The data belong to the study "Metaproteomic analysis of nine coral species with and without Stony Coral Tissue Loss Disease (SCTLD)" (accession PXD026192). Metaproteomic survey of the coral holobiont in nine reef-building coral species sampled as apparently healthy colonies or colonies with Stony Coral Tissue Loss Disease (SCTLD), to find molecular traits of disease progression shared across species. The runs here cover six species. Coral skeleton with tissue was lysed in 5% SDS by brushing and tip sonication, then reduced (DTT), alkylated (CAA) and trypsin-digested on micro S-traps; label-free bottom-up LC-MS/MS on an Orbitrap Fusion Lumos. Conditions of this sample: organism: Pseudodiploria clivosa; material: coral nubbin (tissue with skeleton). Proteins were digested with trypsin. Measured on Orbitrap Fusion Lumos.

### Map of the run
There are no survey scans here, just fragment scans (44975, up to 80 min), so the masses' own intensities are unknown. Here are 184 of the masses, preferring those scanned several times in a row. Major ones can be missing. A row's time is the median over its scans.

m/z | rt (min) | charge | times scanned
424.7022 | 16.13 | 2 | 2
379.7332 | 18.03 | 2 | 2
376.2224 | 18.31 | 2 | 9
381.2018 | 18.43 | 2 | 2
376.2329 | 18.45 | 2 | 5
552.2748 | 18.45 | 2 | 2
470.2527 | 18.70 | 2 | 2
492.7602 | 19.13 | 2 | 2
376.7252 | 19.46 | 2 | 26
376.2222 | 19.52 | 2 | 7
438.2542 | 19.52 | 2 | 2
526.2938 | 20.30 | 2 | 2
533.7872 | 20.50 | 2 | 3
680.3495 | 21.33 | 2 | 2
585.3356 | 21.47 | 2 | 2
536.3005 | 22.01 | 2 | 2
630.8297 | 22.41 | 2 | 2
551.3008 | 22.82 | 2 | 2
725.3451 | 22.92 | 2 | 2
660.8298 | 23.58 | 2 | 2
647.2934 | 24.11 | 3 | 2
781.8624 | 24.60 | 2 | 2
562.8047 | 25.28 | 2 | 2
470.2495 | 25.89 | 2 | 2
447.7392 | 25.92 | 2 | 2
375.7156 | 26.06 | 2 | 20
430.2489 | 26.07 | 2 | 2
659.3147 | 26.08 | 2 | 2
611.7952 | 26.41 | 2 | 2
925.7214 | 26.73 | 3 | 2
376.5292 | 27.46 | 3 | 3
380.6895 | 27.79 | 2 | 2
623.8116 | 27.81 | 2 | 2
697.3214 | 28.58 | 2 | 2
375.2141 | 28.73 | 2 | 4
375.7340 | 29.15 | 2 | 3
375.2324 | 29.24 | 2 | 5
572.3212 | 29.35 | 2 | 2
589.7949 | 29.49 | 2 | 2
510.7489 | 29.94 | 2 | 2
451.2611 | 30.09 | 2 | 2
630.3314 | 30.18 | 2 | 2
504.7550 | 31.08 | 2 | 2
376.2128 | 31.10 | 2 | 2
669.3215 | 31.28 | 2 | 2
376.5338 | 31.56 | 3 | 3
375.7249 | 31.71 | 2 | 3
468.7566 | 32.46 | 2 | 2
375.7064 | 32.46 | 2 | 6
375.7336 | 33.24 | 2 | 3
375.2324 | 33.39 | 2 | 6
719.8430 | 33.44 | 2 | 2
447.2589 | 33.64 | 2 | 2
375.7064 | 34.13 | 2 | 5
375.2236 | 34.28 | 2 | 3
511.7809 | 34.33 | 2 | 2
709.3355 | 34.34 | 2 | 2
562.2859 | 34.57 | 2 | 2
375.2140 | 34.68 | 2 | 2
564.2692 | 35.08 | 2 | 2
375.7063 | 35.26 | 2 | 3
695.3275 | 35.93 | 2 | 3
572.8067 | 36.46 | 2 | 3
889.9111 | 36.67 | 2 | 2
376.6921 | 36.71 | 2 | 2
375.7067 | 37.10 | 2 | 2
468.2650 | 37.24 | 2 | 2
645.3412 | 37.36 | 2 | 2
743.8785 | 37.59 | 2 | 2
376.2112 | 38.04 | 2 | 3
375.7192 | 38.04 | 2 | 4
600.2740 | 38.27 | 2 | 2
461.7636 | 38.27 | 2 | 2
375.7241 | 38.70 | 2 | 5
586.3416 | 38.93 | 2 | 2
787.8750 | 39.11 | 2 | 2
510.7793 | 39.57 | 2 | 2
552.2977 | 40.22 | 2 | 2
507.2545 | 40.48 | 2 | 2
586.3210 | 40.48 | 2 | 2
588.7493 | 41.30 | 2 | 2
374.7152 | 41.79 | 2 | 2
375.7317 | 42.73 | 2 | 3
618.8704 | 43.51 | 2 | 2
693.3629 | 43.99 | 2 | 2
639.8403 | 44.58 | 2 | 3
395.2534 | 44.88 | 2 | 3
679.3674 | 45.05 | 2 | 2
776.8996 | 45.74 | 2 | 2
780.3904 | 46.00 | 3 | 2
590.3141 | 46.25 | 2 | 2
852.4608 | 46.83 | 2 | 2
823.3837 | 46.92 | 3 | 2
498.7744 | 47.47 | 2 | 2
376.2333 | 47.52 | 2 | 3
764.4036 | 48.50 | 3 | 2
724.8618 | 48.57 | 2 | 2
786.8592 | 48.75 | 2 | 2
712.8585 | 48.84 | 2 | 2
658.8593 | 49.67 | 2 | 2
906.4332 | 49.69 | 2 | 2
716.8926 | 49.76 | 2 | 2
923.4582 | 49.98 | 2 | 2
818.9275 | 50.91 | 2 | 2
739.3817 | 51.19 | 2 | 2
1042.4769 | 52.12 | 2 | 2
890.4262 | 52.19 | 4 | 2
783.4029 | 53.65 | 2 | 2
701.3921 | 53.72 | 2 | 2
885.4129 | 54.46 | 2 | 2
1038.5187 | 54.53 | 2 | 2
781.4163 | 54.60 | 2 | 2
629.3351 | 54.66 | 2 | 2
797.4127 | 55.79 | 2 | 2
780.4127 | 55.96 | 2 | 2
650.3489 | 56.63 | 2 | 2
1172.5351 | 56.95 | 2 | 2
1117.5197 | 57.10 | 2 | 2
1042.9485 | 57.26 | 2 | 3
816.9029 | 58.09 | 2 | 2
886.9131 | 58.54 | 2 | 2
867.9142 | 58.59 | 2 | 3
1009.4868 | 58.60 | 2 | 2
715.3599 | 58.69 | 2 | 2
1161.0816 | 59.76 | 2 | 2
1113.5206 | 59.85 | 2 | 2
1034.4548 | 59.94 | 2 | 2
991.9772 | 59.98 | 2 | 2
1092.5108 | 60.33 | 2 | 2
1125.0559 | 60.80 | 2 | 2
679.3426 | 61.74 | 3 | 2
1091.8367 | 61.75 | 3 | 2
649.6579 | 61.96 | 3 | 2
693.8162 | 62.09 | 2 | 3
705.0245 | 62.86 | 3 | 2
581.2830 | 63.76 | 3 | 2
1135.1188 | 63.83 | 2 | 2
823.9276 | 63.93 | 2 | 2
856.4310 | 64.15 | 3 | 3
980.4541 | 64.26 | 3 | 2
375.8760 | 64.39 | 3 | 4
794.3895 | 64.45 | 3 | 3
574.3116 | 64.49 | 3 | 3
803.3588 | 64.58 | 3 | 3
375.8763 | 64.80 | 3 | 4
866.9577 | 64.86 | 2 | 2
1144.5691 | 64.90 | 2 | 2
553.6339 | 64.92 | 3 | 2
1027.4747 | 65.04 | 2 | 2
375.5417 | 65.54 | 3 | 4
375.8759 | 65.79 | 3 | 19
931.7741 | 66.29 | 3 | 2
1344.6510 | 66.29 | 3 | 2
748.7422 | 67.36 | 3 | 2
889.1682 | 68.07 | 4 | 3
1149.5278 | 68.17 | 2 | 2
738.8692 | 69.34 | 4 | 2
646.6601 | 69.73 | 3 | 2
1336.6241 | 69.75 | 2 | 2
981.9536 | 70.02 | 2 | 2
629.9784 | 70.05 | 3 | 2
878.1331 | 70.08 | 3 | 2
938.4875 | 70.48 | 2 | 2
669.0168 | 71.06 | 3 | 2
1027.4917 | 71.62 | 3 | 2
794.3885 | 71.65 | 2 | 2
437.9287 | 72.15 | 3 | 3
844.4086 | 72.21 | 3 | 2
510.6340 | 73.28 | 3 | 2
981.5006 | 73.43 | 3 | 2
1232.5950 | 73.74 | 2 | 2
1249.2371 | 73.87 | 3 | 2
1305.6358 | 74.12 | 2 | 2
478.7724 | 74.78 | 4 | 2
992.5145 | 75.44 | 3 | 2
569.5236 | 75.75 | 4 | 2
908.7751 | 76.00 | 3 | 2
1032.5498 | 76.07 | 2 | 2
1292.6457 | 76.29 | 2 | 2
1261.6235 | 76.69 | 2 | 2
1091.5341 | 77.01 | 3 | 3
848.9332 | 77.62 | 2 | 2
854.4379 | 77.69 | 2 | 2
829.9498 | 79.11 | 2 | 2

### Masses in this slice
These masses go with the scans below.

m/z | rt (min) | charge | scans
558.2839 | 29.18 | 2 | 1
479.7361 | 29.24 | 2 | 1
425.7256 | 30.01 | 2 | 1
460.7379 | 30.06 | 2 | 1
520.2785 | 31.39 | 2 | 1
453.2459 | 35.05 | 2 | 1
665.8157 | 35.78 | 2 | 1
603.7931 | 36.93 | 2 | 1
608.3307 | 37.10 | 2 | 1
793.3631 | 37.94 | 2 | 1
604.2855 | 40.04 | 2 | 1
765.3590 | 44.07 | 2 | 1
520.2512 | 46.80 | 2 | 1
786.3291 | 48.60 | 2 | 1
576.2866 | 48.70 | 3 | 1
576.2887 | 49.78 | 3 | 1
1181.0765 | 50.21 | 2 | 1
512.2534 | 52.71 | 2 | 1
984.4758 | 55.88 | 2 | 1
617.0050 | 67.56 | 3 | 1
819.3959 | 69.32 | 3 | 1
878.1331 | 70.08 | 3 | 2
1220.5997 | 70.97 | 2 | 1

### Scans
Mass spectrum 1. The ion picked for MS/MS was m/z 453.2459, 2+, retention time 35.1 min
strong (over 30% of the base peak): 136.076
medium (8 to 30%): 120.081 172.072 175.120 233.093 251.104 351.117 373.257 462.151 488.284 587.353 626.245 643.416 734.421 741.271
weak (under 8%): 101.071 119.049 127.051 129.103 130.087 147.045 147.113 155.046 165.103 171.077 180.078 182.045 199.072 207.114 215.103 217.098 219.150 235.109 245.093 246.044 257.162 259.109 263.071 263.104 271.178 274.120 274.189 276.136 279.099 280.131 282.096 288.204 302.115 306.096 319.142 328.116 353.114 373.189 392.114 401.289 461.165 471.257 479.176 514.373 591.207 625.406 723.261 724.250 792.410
Plausible peptides: {"GNFVN[Deamidated]VVR": "confident"}
Fragment annotation: 175.120 y_1; 274.189 y_2; 373.257 y_3; 488.284 y_4; 587.353 y_5; 734.421 y_6; 172.072 b_2; 319.142 b_3; 257.162 y_2-17; 471.257 y_4-17; 155.046 b_2-17; 302.115 b_3-17; 120.081 imm(F)

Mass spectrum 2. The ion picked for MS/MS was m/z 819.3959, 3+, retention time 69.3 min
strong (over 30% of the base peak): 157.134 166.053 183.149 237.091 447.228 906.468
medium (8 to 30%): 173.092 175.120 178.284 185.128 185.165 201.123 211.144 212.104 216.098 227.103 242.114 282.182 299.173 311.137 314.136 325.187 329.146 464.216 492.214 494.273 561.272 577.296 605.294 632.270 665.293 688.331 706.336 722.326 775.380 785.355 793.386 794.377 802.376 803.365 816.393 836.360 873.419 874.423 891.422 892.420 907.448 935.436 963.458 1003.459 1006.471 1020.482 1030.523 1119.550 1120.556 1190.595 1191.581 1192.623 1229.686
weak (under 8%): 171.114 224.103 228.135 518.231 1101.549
Plausible peptides: {"AINPESGFFGVAPGSSYLTNPIAM[Oxidation]": "fairly confident"}
Fragment annotation: 166.053 y_1; 237.091 y_2; 447.228 y_4; 561.272 y_5; 185.128 b_2; 299.173 b_3; 816.393 b_8; 963.458 b_9; 1020.482 b_10; 1119.550 b_11; 1190.595 b_12; 173.092 y_2-64; 1003.459 b_10-17; 1101.549 b_11-18; 157.134 a_2; 224.103 internal PGS-18; 228.135 internal GVA; 242.114 internal PGS; 282.182 internal PIA; 314.136 internal PES; 325.187 internal INP; 329.146 internal PGSS; 605.294 internal PGSSYL; 665.293 internal PESGFF

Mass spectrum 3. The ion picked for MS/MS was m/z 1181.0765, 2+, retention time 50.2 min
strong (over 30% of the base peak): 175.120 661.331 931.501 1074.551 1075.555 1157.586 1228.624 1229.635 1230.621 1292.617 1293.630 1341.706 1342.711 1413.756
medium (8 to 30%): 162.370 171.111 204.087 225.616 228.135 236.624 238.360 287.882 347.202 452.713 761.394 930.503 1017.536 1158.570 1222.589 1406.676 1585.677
Plausible peptides: {"GLGLDENGDALTMGSGLVGQETAR": "fairly confident"}
Fragment annotation: 175.120 y_1; 347.202 y_3; 661.331 y_6; 930.503 y_9; 1017.536 y_10; 1074.551 y_11; 171.111 b_2; 228.135 b_3; 1075.555 y_11 iso1

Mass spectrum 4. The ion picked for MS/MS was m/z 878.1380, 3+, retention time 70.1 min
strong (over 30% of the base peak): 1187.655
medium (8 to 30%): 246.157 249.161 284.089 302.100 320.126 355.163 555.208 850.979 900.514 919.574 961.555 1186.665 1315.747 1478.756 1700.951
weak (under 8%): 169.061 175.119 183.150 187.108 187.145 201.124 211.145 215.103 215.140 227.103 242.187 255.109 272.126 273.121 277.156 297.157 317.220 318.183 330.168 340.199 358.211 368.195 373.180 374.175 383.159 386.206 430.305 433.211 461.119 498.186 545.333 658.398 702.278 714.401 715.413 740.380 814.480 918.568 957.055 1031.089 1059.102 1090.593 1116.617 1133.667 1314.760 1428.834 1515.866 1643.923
Plausible peptides: {"DTKHHEEVNLLKADMLVALQ[Deamidated]VAR picked at isotope +1": "leaning"}
Fragment annotation: 175.119 y_1; 246.157 y_2; 658.398 y_6; 1116.617 y_10; 1187.655 y_11; 1315.747 y_12; 1428.834 y_13

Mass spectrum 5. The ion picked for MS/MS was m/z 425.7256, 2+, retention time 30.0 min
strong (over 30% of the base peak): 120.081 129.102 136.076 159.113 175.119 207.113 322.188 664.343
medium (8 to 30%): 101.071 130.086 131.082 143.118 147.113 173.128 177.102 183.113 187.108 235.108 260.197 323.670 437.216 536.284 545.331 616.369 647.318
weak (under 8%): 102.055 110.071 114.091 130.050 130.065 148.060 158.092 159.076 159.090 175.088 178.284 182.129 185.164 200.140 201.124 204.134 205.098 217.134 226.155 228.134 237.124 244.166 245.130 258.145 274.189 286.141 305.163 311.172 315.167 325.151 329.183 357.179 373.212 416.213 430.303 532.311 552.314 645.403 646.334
Plausible peptides: none found

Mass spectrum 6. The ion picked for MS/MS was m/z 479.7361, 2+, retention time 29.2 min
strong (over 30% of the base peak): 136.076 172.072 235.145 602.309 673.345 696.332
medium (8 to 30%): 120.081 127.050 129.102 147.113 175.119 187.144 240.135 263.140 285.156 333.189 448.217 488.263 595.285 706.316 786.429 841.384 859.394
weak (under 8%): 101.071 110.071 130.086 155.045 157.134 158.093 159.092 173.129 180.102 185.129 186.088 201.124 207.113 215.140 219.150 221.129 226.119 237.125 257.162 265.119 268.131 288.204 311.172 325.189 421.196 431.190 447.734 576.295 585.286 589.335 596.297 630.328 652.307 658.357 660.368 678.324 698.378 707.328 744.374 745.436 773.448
Plausible peptides: {"VYTFN[Deamidated]SAR": "confident"}
Fragment annotation: 175.119 y_1; 333.189 y_3; 448.217 y_4; 595.285 y_5; 696.332 y_6; 859.394 y_7; 263.140 b_2; 158.093 y_1-17; 431.190 y_4-17; 678.324 y_6-18; 841.384 y_7-18; 421.196 y_7-18(2+); 235.145 a_2; 237.125 internal YT-28; 265.119 internal YT; 120.081 imm(F); 136.076 imm(Y)

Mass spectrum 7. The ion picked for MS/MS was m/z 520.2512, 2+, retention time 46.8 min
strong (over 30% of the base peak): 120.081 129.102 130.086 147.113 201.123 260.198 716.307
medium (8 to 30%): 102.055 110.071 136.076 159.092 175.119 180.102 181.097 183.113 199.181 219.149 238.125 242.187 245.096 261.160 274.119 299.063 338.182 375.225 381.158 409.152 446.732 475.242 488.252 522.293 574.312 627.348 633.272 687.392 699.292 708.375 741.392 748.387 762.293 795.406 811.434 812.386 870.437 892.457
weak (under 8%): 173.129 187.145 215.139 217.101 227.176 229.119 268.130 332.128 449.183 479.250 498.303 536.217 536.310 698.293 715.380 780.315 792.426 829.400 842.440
Plausible peptides: {"M[Oxidation]PSWFDIK": "confident"}
Fragment annotation: 147.113 y_1; 260.198 y_2; 375.225 y_3; 522.293 y_4; 708.375 y_5; 795.406 y_6; 892.457 y_7; 446.732 y_7(2+); 245.096 b_2; 332.128 b_3; 129.102 y_1-18; 130.086 y_1-17; 242.187 y_2-18; 181.097 b_2-64; 268.130 b_3-64; 716.307 b_6-64; 762.293 b_6-18; 217.101 a_2; 488.252 p-64(2+); 449.183 internal WFD; 536.217 internal SWFD; 633.272 internal PSWFD; 120.081 imm(F); 159.092 imm(W)

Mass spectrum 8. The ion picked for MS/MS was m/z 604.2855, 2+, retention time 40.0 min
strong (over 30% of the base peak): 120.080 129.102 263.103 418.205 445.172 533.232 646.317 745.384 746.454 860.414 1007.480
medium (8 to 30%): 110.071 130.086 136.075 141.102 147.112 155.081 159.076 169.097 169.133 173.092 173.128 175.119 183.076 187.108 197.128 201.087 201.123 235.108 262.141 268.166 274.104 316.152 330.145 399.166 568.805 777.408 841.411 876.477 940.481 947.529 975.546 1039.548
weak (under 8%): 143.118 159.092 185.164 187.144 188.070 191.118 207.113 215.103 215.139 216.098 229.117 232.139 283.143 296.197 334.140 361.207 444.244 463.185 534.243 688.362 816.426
Plausible peptides: {"EAFN[Deamidated]VIDQDR": "confident"}
Fragment annotation: 175.119 y_1; 418.205 y_3; 533.232 y_4; 646.317 y_5; 745.384 y_6; 860.414 y_7; 1007.480 y_8; 201.087 b_2; 463.185 b_4; 183.076 b_2-18; 330.145 b_3-18; 445.172 b_4-18; 173.092 a_2; 187.108 internal N[Deamidated]V-28; 201.123 internal ID-28; 215.103 internal N[Deamidated]V; 229.117 internal ID; 235.108 internal FN[Deamidated]-28; 263.103 internal FN[Deamidated]; 334.140 internal AFN[Deamidated]; 120.080 imm(F)

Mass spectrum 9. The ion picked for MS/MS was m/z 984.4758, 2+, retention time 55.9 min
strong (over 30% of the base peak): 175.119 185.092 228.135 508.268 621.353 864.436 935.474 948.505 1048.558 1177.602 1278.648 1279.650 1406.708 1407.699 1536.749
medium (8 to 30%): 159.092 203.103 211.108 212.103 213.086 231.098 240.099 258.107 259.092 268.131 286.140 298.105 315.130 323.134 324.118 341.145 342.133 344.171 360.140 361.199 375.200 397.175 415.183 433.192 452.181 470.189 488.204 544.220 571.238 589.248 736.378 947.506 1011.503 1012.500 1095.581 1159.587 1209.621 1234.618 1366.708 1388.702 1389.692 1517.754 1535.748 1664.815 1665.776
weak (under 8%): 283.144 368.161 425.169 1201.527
Plausible peptides: {"TTTQ[Deamidated]Q[Deamidated]QTEIAQDIFWR": "fairly confident"}
Fragment annotation: 175.119 y_1; 361.199 y_2; 508.268 y_3; 621.353 y_4; 736.378 y_5; 864.436 y_6; 935.474 y_7; 1048.558 y_8; 1177.602 y_9; 1278.648 y_10; 1406.708 y_11; 1535.748 y_12; 203.103 b_2; 433.192 b_4; 344.171 y_2-17; 1159.587 y_9-18; 1388.702 y_11-18; 1389.692 y_11-17; 185.092 b_2-18; 286.140 b_3-18; 415.183 b_4-18; 213.086 internal TQ[Deamidated]-18; 231.098 internal TQ[Deamidated]; 258.107 internal Q[Deamidated]Q; 259.092 internal Q[Deamidated]Q[Deamidated]; 315.130 internal AQD; 360.140 internal TQ[Deamidated]Q[Deamidated]; 159.092 imm(W); 1279.650 y_10 iso1; 1536.749 y_12 iso1

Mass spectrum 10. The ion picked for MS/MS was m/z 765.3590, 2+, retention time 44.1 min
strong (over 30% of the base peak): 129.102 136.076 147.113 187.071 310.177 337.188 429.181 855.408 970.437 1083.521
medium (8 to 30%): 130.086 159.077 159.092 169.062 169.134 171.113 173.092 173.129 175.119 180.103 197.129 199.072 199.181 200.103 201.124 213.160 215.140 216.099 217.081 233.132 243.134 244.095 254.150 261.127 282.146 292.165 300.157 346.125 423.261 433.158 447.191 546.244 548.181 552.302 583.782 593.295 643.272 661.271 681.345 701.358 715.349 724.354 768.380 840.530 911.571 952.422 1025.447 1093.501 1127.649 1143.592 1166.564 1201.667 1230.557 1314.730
Plausible peptides: unknown

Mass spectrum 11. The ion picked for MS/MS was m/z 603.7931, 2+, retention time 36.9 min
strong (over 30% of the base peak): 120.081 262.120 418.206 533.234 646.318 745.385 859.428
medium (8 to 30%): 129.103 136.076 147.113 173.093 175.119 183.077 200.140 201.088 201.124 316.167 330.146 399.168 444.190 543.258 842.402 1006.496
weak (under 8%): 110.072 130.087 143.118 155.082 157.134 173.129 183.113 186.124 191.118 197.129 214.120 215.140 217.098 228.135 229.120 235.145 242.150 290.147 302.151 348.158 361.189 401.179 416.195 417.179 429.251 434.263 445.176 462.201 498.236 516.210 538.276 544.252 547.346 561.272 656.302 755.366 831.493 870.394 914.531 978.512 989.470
Compared with scan 8, the neutral mass is about 0.98 Da lighter. The peaks in common include that scan's b_2, y_1, y_3, y_4, y_5 and y_6. Moved by the same mass: scan 8's b_4 to 462.201, y_7 to 859.428, y_8 to 1006.496.
Plausible peptides: {"EAFNVIDQDR": "confident"}
Fragment annotation: 175.119 y_1; 290.147 y_2; 418.206 y_3; 533.234 y_4; 646.318 y_5; 745.385 y_6; 859.428 y_7; 1006.496 y_8; 201.088 b_2; 348.158 b_3; 462.201 b_4; 561.272 b_5; 401.179 y_3-17; 516.210 y_4-17; 842.402 y_7-17; 989.470 y_8-17; 183.077 b_2-18; 330.146 b_3-18; 444.190 b_4-18; 445.176 b_4-17; 543.258 b_5-18; 173.093 a_2; 186.124 internal NV-28; 201.124 internal ID-28; 214.120 internal NV; 229.120 internal ID; 262.120 internal FN; 361.189 internal FNV; 120.081 imm(F)

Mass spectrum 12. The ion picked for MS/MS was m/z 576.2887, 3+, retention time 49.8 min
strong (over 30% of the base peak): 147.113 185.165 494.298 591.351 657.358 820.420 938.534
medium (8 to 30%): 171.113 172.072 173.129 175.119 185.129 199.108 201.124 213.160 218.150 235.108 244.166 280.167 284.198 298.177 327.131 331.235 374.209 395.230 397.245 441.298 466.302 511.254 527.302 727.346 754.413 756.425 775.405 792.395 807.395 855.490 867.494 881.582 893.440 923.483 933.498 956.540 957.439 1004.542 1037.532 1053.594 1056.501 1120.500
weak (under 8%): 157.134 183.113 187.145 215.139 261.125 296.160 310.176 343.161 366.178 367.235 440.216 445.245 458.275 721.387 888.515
Plausible peptides: {"LKVEHYTEYEM[Oxidation]IR": "fairly confident"}
Fragment annotation: 175.119 y_1; 727.346 y_5; 957.439 y_7; 1120.500 y_8; 792.395 y_6-64; 893.440 y_7-64; 1056.501 y_8-64

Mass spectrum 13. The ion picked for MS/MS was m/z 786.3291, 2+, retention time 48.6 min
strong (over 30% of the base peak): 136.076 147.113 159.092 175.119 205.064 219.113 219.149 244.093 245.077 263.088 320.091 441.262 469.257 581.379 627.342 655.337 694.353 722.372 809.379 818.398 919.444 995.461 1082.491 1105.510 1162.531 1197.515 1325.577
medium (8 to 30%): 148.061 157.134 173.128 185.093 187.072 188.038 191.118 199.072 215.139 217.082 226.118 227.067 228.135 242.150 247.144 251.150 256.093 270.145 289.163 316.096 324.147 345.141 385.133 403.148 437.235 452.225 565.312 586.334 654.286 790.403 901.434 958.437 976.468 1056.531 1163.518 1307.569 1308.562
Plausible peptides: {"AFLHWYTGEGM[Oxidation]DE": "confident"}
Fragment annotation: 148.061 y_1; 263.088 y_2; 219.113 b_2; 469.257 b_4; 655.337 b_5; 818.398 b_6; 919.444 b_7; 976.468 b_8; 1105.510 b_9; 1162.531 b_10; 245.077 y_2-18; 403.148 y_4-64; 901.434 b_7-18; 191.118 a_2; 441.262 a_4; 627.342 a_5; 790.403 a_6; 244.093 internal GEG; 320.091 internal GM[Oxidation]D; 345.141 internal TGEG; 136.076 imm(Y); 159.092 imm(W)

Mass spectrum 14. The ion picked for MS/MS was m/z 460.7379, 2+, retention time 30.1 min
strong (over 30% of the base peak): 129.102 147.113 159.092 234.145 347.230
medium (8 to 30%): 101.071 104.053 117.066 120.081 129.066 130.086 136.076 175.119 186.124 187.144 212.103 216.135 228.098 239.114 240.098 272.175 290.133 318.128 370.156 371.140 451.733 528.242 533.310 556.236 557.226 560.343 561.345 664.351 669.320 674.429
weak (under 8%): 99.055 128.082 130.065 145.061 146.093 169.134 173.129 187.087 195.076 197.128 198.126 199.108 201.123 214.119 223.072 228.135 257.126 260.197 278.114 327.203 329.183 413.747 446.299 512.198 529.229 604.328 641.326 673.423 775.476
Plausible peptides: {"QQSETLSK": "leaning"}
Fragment annotation: 147.113 y_1; 234.145 y_2; 347.230 y_3; 664.351 y_6; 257.126 b_2; 129.102 y_1-18; 130.086 y_1-17; 216.135 y_2-18; 239.114 b_2-18; 240.098 b_2-17; 556.236 b_5-18; 557.226 b_5-17; 669.320 b_6-18; 101.071 a_1; 451.733 p-18(2+); 173.129 internal LS-28; 201.123 internal LS; 318.128 internal SET

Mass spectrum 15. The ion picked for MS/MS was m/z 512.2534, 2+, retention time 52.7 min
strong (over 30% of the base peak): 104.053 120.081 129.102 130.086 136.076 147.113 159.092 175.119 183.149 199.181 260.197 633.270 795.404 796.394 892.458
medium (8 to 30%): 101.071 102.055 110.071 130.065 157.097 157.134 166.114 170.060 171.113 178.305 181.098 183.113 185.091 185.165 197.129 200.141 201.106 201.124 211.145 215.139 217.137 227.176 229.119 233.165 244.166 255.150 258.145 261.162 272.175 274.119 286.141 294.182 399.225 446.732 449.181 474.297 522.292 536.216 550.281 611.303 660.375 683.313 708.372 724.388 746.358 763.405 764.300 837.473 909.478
Relative to scan 7, this peptide measures about 16.00 Da lighter. Shared peaks include scan 7's y_1, y_2, y_4, y_5, y_6, y_7 and y_7(2+).
Plausible peptides: {"MPSWFDIK": "confident"}
Fragment annotation: 147.113 y_1; 260.197 y_2; 522.292 y_4; 708.372 y_5; 795.404 y_6; 892.458 y_7; 446.732 y_7(2+); 129.102 y_1-18; 130.086 y_1-17; 201.106 a_2; 449.181 internal WFD; 536.216 internal SWFD; 633.270 internal PSWFD; 104.053 imm(M); 120.081 imm(F); 159.092 imm(W)

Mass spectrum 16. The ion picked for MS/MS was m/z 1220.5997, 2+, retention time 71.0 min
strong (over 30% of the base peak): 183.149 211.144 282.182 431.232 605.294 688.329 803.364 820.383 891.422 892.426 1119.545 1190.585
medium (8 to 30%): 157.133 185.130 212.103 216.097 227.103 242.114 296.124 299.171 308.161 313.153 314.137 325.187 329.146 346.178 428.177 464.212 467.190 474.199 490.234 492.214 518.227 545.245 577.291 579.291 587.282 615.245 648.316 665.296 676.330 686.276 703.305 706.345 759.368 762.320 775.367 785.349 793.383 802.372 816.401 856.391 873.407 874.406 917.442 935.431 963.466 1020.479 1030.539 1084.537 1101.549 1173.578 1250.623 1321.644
Relative to scan 2, this peptide measures about 15.98 Da lighter. The peaks in common include that scan's b_2, b_3, b_8, b_9, b_10, b_11 and b_12.
Plausible peptides: {"AINPESGFFGVAPGSSYLTNPIAM": "fairly confident"}
Fragment annotation: 431.232 y_4; 1250.623 y_12; 1321.644 y_13; 185.130 b_2; 299.171 b_3; 816.401 b_8; 963.466 b_9; 1020.479 b_10; 1119.545 b_11; 1190.585 b_12; 1101.549 b_11-18; 1173.578 b_12-17; 157.133 a_2; 242.114 internal PGS; 282.182 internal PIA; 296.124 internal PES-18; 313.153 internal TNP; 314.137 internal PES; 325.187 internal INP; 329.146 internal PGSS; 428.177 internal NPES; 518.227 internal PESGF; 605.294 internal PGSSYL; 665.296 internal PESGFF

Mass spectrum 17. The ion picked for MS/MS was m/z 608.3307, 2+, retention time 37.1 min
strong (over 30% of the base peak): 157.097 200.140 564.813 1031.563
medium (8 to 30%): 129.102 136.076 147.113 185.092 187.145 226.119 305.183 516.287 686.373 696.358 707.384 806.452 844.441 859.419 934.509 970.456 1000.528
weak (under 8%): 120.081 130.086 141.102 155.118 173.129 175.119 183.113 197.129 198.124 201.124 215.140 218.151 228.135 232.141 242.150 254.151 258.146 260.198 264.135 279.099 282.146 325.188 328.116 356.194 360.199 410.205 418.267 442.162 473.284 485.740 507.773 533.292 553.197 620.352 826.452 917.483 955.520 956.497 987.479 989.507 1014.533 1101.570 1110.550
Plausible peptides: {"SPPQVSFIGQR": "confident"}
Fragment annotation: 175.119 y_1; 360.199 y_3; 473.284 y_4; 620.352 y_5; 707.384 y_6; 806.452 y_7; 934.509 y_8; 1031.563 y_9; 516.287 y_9(2+); 564.813 y_10(2+); 185.092 b_2; 282.146 b_3; 410.205 b_4; 917.483 y_8-17; 1014.533 y_9-17; 507.773 y_9-17(2+); 264.135 b_3-18; 157.097 a_2; 254.151 a_3; 198.124 internal PQ-28; 200.140 internal QV-28; 226.119 internal PQ; 228.135 internal QV; 325.188 internal PQV; 120.081 imm(F)

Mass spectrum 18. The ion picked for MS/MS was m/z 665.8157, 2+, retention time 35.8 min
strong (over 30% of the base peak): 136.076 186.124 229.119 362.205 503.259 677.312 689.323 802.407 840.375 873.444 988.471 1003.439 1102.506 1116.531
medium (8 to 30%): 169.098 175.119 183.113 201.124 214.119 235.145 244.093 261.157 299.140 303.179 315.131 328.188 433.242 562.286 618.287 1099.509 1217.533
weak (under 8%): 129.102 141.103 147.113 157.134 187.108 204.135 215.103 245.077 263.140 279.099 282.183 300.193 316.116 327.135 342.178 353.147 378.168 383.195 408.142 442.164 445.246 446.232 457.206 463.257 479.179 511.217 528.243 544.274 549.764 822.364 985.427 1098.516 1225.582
Plausible peptides: {"IN[Deamidated]VYYN[Deamidated]EATGGK": "confident"}
Fragment annotation: 147.113 y_1; 204.135 y_2; 261.157 y_3; 362.205 y_4; 433.242 y_5; 562.286 y_6; 677.312 y_7; 840.375 y_8; 1003.439 y_9; 1102.506 y_10; 1217.533 y_11; 229.119 b_2; 328.188 b_3; 129.102 y_1-18; 186.124 y_2-18; 187.108 y_2-17; 544.274 y_6-18; 822.364 y_8-18; 985.427 y_9-18; 201.124 a_2; 300.193 a_3; 215.103 internal N[Deamidated]V; 235.145 internal VY-28; 245.077 internal N[Deamidated]E; 263.140 internal VY; 279.099 internal YN[Deamidated]; 299.140 internal YY-28; 316.116 internal N[Deamidated]EA; 327.135 internal YY; 378.168 internal N[Deamidated]VY; 408.142 internal YN[Deamidated]E; 442.164 internal YYN[Deamidated]; 479.179 internal YN[Deamidated]EA; 136.076 imm(Y)

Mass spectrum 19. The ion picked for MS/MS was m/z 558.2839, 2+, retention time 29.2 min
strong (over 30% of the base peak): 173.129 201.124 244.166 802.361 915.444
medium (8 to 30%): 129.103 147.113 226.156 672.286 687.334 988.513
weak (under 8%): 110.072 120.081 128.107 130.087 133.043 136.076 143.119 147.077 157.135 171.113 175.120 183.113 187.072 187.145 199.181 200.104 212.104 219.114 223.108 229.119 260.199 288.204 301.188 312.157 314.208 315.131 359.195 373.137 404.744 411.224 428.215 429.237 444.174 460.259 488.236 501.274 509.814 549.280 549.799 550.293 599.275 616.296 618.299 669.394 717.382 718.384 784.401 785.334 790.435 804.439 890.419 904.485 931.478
Plausible peptides: {"SLIDAQEDPK": "confident"}
Fragment annotation: 147.113 y_1; 244.166 y_2; 359.195 y_3; 488.236 y_4; 616.296 y_5; 687.334 y_6; 802.361 y_7; 915.444 y_8; 201.124 b_2; 314.208 b_3; 429.237 b_4; 129.103 y_1-18; 130.087 y_1-17; 226.156 y_2-18; 599.275 y_5-17; 785.334 y_7-17; 183.113 b_2-18; 411.224 b_4-18; 173.129 a_2; 549.280 p-18(2+); 187.072 internal DA; 200.104 internal AQ; 229.119 internal ID; 315.131 internal DAQ; 373.137 internal QED; 428.215 internal IDAQ; 444.174 internal DAQE

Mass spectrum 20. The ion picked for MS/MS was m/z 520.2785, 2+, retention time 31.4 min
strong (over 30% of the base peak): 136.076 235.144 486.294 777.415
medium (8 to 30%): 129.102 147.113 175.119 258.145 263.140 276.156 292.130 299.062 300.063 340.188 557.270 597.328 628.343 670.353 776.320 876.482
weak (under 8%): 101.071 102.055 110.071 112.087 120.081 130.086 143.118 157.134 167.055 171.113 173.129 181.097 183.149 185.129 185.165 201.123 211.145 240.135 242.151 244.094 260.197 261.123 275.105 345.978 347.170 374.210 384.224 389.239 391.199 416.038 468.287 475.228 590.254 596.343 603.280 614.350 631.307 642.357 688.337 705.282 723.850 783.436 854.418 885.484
Plausible peptides: {"YVYQPLEK": "confident"}
Fragment annotation: 147.113 y_1; 276.156 y_2; 389.239 y_3; 486.294 y_4; 614.350 y_5; 777.415 y_6; 876.482 y_7; 263.140 b_2; 129.102 y_1-18; 130.086 y_1-17; 258.145 y_2-18; 468.287 y_4-18; 596.343 y_5-18; 597.328 y_5-17; 235.144 a_2; 183.149 internal PL-28; 211.145 internal PL; 292.130 internal YQ; 340.188 internal PLE; 391.199 internal VYQ; 101.071 imm(Q); 102.055 imm(E); 136.076 imm(Y)

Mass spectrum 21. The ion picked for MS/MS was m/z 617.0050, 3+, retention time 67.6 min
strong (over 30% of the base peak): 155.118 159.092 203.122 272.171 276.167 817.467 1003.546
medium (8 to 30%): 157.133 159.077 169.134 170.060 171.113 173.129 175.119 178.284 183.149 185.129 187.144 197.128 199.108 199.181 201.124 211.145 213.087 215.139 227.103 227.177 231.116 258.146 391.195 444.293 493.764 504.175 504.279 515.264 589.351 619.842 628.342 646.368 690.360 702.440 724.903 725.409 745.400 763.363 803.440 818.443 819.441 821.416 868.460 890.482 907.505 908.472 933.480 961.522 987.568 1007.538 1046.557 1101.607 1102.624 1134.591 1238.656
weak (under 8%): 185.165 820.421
Plausible peptides: {"VTGE[Methyl]PLHNAIIWLDTR": "leaning"}
Fragment annotation: 175.119 y_1; 276.167 y_2; 391.195 y_3; 504.279 y_4; 690.360 y_5; 803.440 y_6; 987.568 y_8; 1101.607 y_9; 1238.656 y_10; 619.842 y_10(2+); 724.903 y_12(2+); 201.124 b_2; 258.146 b_3; 933.480 b_9; 1046.557 b_10; 173.129 a_2; 646.368 internal PLHNAI; 159.092 imm(W); 725.409 y_12(2+) iso1

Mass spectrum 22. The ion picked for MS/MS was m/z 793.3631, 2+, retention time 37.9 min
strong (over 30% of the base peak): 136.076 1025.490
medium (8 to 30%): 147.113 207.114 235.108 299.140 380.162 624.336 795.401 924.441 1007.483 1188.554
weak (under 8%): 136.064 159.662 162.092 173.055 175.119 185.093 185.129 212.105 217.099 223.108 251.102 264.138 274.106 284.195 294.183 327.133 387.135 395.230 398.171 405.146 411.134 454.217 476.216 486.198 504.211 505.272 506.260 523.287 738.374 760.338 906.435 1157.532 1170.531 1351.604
Plausible peptides: unidentified

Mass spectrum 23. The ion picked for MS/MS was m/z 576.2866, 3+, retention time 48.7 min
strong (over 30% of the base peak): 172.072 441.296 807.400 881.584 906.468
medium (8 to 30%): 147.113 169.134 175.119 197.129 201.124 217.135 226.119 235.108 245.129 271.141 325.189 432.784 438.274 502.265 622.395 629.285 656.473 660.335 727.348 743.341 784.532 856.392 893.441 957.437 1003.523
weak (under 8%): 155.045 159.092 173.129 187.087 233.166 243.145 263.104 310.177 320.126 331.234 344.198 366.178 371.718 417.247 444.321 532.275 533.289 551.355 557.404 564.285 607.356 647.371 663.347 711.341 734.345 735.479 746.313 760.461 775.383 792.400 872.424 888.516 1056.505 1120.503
The same precursor as scan 12. The peaks in common include that scan's y_1, y_5, y_7 and y_8.
Plausible peptides: {"LKVEHYTEYEM[Oxidation]IR": "confident"}
Fragment annotation: 175.119 y_1; 564.285 y_4; 727.348 y_5; 856.392 y_6; 957.437 y_7; 1120.503 y_8; 629.285 y_9(2+); 743.341 y_11(2+); 607.356 b_5; 663.347 y_5-64; 893.441 y_7-64; 1056.505 y_8-64; 711.341 y_11-64(2+)

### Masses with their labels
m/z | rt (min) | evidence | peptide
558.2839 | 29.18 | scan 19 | SLIDAQEDPK
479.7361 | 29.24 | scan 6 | VYTFN[Deamidated]SAR
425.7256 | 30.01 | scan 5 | not assigned
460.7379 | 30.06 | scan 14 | QQSETLSK (uncertain)
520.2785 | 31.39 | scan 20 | YVYQPLEK
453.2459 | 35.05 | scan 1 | GNFVN[Deamidated]VVR
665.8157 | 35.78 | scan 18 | IN[Deamidated]VYYN[Deamidated]EATGGK
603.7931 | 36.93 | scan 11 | EAFNVIDQDR
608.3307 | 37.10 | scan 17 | SPPQVSFIGQR
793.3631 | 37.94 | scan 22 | not assigned
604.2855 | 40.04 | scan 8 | EAFN[Deamidated]VIDQDR
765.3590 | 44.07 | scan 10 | not assigned
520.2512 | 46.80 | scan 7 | M[Oxidation]PSWFDIK
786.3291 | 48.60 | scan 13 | AFLHWYTGEGM[Oxidation]DE
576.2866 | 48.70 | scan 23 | LKVEHYTEYEM[Oxidation]IR
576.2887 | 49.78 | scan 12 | LKVEHYTEYEM[Oxidation]IR
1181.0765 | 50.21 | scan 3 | GLGLDENGDALTMGSGLVGQETAR
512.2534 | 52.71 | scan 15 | MPSWFDIK
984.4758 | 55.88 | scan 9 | TTTQ[Deamidated]Q[Deamidated]QTEIAQDIFWR
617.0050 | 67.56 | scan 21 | VTGE[Methyl]PLHNAIIWLDTR (uncertain)
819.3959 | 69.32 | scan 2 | AINPESGFFGVAPGSSYLTNPIAM[Oxidation]
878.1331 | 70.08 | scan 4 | DTKHHEEVNLLKADMLVALQ[Deamidated]VAR picked at isotope +1 (uncertain)
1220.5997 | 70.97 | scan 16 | AINPESGFFGVAPGSSYLTNPIAM